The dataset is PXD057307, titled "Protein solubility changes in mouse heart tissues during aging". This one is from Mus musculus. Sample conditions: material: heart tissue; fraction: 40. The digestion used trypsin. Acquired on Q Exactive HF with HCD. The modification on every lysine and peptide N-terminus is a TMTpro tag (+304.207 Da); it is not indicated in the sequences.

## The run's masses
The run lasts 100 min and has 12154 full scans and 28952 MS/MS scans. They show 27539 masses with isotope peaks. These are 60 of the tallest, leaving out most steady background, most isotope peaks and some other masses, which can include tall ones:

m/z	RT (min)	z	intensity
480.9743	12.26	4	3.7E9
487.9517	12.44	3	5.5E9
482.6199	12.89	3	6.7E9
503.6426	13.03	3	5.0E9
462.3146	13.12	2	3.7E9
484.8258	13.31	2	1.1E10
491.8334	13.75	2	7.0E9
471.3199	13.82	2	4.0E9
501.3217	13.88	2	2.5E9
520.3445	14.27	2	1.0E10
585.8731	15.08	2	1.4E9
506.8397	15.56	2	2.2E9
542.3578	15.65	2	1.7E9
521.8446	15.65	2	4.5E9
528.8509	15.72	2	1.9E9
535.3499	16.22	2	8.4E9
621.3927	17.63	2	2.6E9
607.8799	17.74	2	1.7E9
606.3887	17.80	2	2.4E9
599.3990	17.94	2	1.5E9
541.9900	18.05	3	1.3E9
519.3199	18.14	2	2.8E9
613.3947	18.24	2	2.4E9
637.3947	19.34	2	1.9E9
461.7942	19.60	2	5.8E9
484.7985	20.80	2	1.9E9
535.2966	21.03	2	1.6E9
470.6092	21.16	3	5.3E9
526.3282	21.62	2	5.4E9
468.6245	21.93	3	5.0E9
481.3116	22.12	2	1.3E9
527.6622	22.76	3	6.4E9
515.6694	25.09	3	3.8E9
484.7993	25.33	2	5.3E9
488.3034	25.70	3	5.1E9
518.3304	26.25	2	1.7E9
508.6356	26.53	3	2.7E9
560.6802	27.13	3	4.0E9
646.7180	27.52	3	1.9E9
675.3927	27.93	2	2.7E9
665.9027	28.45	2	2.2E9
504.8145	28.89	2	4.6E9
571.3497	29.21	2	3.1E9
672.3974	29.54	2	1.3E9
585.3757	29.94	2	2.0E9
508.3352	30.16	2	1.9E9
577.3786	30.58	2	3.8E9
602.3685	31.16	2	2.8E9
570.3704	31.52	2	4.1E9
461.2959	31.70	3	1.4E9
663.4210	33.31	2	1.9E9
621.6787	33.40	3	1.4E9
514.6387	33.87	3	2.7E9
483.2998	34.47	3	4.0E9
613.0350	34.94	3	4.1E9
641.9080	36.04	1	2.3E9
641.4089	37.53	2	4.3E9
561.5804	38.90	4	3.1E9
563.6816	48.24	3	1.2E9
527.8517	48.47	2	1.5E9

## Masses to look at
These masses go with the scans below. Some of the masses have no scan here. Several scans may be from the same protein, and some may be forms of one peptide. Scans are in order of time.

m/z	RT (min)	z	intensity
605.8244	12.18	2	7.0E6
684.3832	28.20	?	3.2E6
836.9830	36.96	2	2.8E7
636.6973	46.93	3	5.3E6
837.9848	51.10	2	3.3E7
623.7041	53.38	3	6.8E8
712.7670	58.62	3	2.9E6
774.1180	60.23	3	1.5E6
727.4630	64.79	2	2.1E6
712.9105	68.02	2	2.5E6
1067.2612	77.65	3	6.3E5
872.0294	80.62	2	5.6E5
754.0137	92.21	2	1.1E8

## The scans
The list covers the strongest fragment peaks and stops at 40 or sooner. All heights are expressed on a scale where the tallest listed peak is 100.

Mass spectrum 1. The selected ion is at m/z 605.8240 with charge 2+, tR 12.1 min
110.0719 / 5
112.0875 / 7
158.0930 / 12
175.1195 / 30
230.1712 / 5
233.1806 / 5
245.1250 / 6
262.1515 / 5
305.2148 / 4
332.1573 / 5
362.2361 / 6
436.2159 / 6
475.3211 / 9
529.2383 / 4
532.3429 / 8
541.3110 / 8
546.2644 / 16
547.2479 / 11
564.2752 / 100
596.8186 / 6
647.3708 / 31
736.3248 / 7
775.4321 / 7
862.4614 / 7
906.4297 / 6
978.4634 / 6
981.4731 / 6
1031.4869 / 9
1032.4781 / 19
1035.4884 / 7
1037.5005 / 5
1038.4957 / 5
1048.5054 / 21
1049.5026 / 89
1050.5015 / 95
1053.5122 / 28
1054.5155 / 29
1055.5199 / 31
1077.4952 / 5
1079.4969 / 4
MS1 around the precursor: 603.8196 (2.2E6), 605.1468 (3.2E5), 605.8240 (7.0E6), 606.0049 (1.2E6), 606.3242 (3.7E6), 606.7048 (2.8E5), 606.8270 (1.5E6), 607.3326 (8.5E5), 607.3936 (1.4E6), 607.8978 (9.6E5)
Explained peaks:
ion	m/z
y1	175.1195
y2	262.1515
y4	436.2159
y5	564.2752
y7	736.3248
b1	362.2361
b2	475.3211
b3	532.3429
b4	647.3708
b5	775.4321
b6	862.4614
y1-NH3	158.0930
y2-NH3	245.1250
y3-NH3	332.1573
y5-H2O	546.2644
y5-NH3	547.2479
precursor-H2O^2+	596.8186
imm R-NH3	112.0875
cleaved tag	305.2148
Match: GLGDQSSSR (99%)
Source protein: Sorbin and SH3 domain-containing protein 2 (Sorbs2, Q3UTJ2)

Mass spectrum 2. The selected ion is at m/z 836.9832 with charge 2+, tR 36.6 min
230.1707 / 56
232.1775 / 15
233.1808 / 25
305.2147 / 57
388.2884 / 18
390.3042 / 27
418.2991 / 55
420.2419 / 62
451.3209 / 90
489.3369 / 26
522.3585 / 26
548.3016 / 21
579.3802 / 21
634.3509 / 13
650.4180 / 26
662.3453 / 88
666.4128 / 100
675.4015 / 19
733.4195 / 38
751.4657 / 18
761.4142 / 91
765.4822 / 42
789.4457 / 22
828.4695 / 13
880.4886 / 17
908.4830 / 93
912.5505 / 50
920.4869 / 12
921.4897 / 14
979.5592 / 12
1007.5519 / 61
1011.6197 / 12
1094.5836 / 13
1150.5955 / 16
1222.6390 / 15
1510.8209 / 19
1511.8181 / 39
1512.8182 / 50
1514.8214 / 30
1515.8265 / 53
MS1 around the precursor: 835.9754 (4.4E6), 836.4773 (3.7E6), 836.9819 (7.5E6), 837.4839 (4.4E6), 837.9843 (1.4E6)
Explained peaks:
ion	m/z
y1	451.3209
y2	579.3802
y3	666.4128
y4	765.4822
y5	912.5505
y6	1011.6197
b1	420.2419
b2	548.3016
b3	662.3453
b4	761.4142
b5	908.4830
b6	1007.5519
b7	1094.5836
b8	1222.6390
a3	634.3509
a4	733.4195
a5	880.4886
a6	979.5592
precursor-NH3^2+	828.4695
cleaved tag	305.2147
Match: DQNVFVSQK (99%)
Source protein: Collagen alpha-3(VI) chain (Col6a3, E9PWQ3)

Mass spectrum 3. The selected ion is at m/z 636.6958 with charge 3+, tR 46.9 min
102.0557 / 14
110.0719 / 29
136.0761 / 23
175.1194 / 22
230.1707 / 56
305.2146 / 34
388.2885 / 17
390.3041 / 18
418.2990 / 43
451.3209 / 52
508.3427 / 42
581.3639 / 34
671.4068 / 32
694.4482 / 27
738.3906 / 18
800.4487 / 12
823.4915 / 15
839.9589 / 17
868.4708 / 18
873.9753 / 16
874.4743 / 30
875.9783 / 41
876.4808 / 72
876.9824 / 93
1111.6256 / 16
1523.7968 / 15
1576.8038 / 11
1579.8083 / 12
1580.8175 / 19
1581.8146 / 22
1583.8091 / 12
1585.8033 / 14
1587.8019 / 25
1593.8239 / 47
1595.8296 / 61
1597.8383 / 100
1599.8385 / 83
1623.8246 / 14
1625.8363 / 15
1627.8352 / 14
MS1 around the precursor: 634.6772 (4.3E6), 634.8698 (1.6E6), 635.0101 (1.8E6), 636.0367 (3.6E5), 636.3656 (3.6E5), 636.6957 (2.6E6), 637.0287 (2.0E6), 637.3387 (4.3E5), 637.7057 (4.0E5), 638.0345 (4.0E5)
Explained peaks:
ion	m/z
y1	451.3209
y2	508.3427
y3	671.4068
y4	800.4487
b1	418.2990
b2	581.3639
b3	694.4482
b4	823.4915
a1	390.3041
imm E	102.0557
imm Y	136.0761
cleaved tag	305.2146
Match: LYLEREEYGK (99%)
Source protein: COP9 signalosome complex subunit 2 (Cops2, P61202)

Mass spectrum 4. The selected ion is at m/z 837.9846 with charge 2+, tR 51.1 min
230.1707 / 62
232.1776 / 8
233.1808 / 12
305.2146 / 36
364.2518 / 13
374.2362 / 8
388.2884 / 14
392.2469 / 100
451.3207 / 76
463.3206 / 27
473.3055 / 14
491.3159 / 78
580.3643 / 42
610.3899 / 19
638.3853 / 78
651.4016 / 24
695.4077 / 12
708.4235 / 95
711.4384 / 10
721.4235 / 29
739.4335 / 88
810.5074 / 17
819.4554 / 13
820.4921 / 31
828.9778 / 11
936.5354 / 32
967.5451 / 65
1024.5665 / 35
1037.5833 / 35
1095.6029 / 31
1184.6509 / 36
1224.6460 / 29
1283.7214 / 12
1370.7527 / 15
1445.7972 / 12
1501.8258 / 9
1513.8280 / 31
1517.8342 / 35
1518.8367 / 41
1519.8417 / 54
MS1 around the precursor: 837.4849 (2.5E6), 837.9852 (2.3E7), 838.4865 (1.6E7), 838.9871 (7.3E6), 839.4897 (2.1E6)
Explained peaks:
ion	m/z
y1	451.3207
y2	580.3643
y3	651.4016
y4	708.4235
y6	936.5354
y7	1037.5833
y8	1184.6509
y9	1283.7214
b1	392.2469
b2	491.3159
b3	638.3853
b4	739.4335
b6	967.5451
b7	1024.5665
b8	1095.6029
b9	1224.6460
y5-H2O	819.4554
b2-H2O	473.3055
b4-H2O	721.4235
b5-H2O	820.4921
a1	364.2518
a2	463.3206
a3	610.3899
a4	711.4384
precursor-H2O^2+	828.9778
cleaved tag	305.2146
Match: SVFTVEGAEK (99%)
Source protein: Myosin-binding protein C, cardiac-type (Mybpc3, O70468)

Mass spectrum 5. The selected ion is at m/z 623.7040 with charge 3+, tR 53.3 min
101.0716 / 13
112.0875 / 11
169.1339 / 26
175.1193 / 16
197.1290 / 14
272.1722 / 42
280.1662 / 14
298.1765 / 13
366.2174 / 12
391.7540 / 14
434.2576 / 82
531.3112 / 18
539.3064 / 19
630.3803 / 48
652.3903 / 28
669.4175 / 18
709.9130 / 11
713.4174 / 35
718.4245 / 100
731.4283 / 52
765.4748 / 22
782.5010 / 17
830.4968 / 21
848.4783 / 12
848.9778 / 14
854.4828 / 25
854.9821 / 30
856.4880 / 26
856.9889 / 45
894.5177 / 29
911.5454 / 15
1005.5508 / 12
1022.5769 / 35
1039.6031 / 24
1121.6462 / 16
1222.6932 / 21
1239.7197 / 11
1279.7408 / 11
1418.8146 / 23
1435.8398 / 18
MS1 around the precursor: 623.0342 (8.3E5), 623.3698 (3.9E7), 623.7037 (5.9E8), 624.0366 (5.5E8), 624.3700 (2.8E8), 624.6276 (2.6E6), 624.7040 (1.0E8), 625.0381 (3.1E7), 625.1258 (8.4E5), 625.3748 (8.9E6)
Explained peaks:
ion	m/z
y1	175.1193
y2	272.1722
y5	669.4175
y6	782.5010
y6^2+	391.7540
y7	911.5454
y8	1039.6031
y10	1239.7197
y12	1435.8398
y12^2+	718.4245
b1	434.2576
b2	531.3112
b3	630.3803
b4	731.4283
b5	830.4968
y4-NH3	539.3064
y5-NH3	652.3903
y6-NH3	765.4748
y7-NH3	894.5177
y8-NH3	1022.5769
y9-NH3	1121.6462
y10-NH3	1222.6932
y12-NH3	1418.8146
y12-NH3^2+	709.9130
b4-H2O	713.4174
int(PV-CO)	169.1339
int(PV)	197.1290
int(PVT-H2O)	280.1662
int(PVT)	298.1765
imm Q	101.0716
imm R-NH3	112.0875
Match: EPVTVQEILQRPR (99%)
Source protein: Myosin-binding protein C, cardiac-type (Mybpc3, O70468)

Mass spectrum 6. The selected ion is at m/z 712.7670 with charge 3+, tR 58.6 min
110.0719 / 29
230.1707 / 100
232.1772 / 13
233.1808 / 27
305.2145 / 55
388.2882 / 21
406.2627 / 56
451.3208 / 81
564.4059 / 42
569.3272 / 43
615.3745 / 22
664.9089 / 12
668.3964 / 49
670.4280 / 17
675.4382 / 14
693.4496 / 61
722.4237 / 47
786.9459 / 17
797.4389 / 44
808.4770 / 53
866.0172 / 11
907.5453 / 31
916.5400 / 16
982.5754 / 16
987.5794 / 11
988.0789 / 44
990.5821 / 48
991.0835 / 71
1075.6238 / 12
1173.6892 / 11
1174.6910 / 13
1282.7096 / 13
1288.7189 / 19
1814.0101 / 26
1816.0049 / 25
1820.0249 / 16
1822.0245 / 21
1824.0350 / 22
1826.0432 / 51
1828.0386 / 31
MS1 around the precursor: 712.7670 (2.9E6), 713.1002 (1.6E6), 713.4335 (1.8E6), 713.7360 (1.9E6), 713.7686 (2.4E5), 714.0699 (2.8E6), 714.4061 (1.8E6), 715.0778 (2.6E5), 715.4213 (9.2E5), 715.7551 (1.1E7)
Explained peaks:
ion	m/z
y1	451.3208
y2	564.4059
y3	693.4496
y4	808.4770
y5	907.5453
y6^2+	670.4280
y9^2+	866.0172
b1	406.2627
b2	569.3272
b3	668.3964
b4	797.4389
b5^2+	615.3745
b6^2+	664.9089
b7^2+	722.4237
b8^2+	786.9459
y3-H2O	675.4382
cleaved tag	305.2145
Match: TYVEKVDELK (99%)
Source protein: Acyl-CoA-binding protein (Dbi, P31786)

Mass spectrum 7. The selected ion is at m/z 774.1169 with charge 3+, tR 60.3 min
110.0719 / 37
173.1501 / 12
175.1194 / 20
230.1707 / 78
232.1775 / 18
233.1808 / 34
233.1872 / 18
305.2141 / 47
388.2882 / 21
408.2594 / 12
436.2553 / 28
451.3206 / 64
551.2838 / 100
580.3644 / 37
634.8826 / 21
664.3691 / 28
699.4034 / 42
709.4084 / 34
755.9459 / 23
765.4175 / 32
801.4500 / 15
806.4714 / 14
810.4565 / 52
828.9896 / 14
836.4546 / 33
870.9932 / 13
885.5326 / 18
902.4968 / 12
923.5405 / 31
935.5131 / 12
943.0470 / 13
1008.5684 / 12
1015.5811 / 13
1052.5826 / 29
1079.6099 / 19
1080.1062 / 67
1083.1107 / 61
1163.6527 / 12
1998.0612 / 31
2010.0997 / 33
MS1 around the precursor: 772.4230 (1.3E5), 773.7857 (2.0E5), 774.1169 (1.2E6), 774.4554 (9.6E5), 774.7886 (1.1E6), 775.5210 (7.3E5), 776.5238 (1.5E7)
Explained peaks:
ion	m/z
y1	451.3206
y2	580.3644
y3	709.4084
y4	810.4565
y5	923.5405
y6	1052.5826
y9^2+	828.9896
y10^2+	885.5326
y11^2+	943.0470
b1	436.2553
b2	551.2838
b3	664.3691
b4	765.4175
b5	836.4546
b6^2+	634.8826
b7^2+	699.4034
b8^2+	755.9459
b9^2+	806.4714
b10^2+	870.9932
b11^2+	935.5131
a1	408.2594
cleaved tag	305.2141
Match: MDLTAKELTEEK (99%)
Source protein: Malate dehydrogenase, cytoplasmic (Mdh1, P14152)

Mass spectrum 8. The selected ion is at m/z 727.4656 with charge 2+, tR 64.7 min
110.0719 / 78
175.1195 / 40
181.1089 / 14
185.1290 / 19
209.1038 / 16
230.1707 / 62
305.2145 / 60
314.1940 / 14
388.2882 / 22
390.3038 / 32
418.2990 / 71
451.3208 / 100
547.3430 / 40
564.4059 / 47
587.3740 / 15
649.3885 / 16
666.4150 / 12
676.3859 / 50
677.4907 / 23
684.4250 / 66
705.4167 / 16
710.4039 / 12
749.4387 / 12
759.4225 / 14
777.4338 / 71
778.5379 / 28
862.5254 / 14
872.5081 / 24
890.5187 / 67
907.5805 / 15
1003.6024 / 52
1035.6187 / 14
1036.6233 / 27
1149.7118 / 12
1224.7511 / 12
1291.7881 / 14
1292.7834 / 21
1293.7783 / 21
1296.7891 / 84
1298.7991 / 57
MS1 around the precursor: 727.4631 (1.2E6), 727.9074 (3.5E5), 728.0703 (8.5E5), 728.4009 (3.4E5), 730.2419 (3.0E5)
Explained peaks:
ion	m/z
y1	451.3208
y2	564.4059
y3	677.4907
y4	778.5379
y5	907.5805
y6	1036.6233
b1	418.2990
b2	547.3430
b3	676.3859
b4	777.4338
b5	890.5187
b6	1003.6024
b4-H2O	759.4225
b5-H2O	872.5081
a1	390.3038
a4	749.4387
a5	862.5254
cleaved tag	305.2145
Match: LEETLLK (99%)
Source protein: Interferon gamma inducible protein 47 (Ifi47, Q99M59)

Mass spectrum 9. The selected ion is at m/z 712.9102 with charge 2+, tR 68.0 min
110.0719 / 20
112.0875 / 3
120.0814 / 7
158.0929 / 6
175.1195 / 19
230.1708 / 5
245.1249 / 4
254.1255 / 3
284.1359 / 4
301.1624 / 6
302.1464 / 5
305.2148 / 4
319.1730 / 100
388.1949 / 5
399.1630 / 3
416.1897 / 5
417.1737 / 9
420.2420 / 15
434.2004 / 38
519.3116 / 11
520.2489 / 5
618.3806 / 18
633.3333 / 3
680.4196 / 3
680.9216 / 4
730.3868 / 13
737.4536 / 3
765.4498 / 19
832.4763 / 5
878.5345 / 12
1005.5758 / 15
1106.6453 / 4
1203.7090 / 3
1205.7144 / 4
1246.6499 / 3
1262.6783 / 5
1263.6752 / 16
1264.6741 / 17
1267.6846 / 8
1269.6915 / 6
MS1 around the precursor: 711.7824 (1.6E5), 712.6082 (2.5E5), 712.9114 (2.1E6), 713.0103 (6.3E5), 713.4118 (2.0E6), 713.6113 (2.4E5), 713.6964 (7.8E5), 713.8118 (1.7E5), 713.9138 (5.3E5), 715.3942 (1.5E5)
Explained peaks:
ion	m/z
y1	175.1195
y3	319.1730
y4	434.2004
y9	1005.5758
b1	420.2420
b2	519.3116
b3	618.3806
b4	765.4498
b5	878.5345
b7	1106.6453
y1-NH3	158.0929
y2-NH3	245.1249
y3-H2O	301.1624
y3-NH3	302.1464
y4-H2O	416.1897
y4-NH3	417.1737
a4	737.4536
imm R-NH3	112.0875
imm F	120.0814
cleaved tag	305.2148
Match: DVVFLIDGSR (99%)
Source protein: Collagen alpha-3(VI) chain (Col6a3, E9PWQ3)

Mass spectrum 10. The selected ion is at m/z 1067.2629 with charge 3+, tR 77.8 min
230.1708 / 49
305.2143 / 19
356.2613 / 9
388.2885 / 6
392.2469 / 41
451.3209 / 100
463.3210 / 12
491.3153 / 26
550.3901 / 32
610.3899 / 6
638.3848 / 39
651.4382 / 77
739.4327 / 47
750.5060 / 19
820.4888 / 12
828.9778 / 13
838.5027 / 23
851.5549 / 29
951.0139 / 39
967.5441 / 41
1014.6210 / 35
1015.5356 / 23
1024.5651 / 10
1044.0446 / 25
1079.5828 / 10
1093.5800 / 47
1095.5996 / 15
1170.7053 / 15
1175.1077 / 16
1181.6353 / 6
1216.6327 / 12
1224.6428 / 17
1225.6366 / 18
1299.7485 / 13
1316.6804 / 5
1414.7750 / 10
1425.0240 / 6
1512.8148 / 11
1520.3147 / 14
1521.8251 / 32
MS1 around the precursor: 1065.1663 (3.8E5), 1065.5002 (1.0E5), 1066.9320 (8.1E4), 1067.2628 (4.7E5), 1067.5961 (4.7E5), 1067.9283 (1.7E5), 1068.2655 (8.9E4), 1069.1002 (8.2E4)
Against scan 4, this peptide measures about 1524.81 Da heavier. The peaks in common include scan 4's b2, b3, b4, b6, b7, b8, b9 and y1.
Explained peaks:
ion	m/z
y1	451.3209
y2	550.3901
y3	651.4382
y4	750.5060
y5	851.5549
y6	1014.6210
y8	1170.7053
y9	1299.7485
y10	1414.7750
y16^2+	1181.6353
b1	392.2469
b2	491.3153
b3	638.3848
b4	739.4327
b5	838.5027
b6	967.5441
b7	1024.5651
b8	1095.5996
b9	1224.6428
b10^2+	828.9778
b12^2+	951.0139
b13^2+	1015.5356
b14^2+	1044.0446
b15^2+	1093.5800
b16^2+	1175.1077
b17^2+	1225.6366
b5-H2O	820.4888
b17-H2O^2+	1216.6327
b19-H2O^2+	1316.6804
a2	463.3210
a3	610.3899
cleaved tag	305.2143
Match: SVFTVEGAEKEDEGVYTVTVK (99%)
Source protein: Myosin-binding protein C, cardiac-type (Mybpc3, O70468)

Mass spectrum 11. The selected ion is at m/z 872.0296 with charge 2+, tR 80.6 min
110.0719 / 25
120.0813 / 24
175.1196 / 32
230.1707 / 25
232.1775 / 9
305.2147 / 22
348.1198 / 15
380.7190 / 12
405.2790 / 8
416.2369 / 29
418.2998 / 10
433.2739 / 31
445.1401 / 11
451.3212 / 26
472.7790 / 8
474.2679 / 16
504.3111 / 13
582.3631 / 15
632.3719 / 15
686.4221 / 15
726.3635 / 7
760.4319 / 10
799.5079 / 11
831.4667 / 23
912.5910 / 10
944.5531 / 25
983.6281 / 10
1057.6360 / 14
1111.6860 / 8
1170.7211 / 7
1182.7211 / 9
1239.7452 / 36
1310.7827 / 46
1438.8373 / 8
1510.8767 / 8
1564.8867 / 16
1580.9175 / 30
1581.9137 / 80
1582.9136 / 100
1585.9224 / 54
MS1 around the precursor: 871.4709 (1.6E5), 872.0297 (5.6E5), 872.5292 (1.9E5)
Explained peaks:
ion	m/z
y1	175.1196
y4	474.2679
y6	686.4221
y7	799.5079
y8	912.5910
y9	983.6281
y10	1111.6860
y11	1182.7211
y12	1239.7452
y13	1310.7827
b1	433.2739
b2	504.3111
b4	632.3719
b5	760.4319
b6	831.4667
b7	944.5531
b8	1057.6360
b9	1170.7211
a1	405.2790
cleaved tag	305.2147
Match: QAGAQALILVGLER (99%)
Source protein: Collagen alpha-3(VI) chain (Col6a3, E9PWQ3)

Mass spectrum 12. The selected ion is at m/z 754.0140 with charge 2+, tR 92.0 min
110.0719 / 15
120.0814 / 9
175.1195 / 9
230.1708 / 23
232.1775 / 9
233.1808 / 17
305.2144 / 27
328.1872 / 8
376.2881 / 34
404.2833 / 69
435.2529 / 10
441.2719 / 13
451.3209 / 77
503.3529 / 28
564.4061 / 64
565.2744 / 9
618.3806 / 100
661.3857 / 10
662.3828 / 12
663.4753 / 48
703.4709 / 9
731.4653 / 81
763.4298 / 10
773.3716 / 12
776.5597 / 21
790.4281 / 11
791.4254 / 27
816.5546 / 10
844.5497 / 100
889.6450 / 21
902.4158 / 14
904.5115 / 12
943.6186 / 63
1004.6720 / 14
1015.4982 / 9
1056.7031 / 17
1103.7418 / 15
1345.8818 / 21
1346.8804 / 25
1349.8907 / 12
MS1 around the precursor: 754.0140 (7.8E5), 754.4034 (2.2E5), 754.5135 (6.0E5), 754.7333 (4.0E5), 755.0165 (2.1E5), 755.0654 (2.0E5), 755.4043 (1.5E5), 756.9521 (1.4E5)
Explained peaks:
ion	m/z
y1	451.3209
y2	564.4061
y3	663.4753
y4	776.5597
y5	889.6450
y6	1004.6720
y7	1103.7418
b1	404.2833
b2	503.3529
b3	618.3806
b4	731.4653
b5	844.5497
b6	943.6186
b7	1056.7031
a1	376.2881
a4	703.4709
a5	816.5546
int(VDL)	328.1872
int(VDLL)	441.2719
cleaved tag	305.2144
Match: VVDLLVIK (99%)
Source protein: NADH dehydrogenase [ubiquinone] 1 alpha subcomplex subunit 6 (Ndufa6, Q9CQZ5)

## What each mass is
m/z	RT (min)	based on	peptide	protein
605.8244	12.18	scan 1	GLGDQSSSR	Sorbs2
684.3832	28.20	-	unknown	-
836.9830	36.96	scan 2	DQNVFVSQK	Col6a3
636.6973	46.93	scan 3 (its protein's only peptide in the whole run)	LYLEREEYGK	Cops2 (rests on one peptide)
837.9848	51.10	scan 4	SVFTVEGAEK	Mybpc3
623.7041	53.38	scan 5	EPVTVQEILQRPR	Mybpc3
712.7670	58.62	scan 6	TYVEKVDELK	Dbi
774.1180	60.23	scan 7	MDLTAKELTEEK	Mdh1
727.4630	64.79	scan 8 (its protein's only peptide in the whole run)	LEETLLK	Ifi47 (rests on one peptide)
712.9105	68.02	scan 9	DVVFLIDGSR	Col6a3
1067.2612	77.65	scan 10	SVFTVEGAEKEDEGVYTVTVK	Mybpc3
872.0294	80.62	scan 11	QAGAQALILVGLER	Col6a3
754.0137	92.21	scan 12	VVDLLVIK	Ndufa6

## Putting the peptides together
- Scans 2, 9 and 11: 3 peptides of Collagen alpha-3(VI) chain (Col6a3, E9PWQ3). These scans cover residues 1230-1239, 1845-1853 and 1968-1981 of its 3284 residues.
- Scans 4, 5 and 10: 3 peptides of Myosin-binding protein C, cardiac-type (Mybpc3, O70468). These scans cover residues 730-750 and 956-968 of its 1270 residues.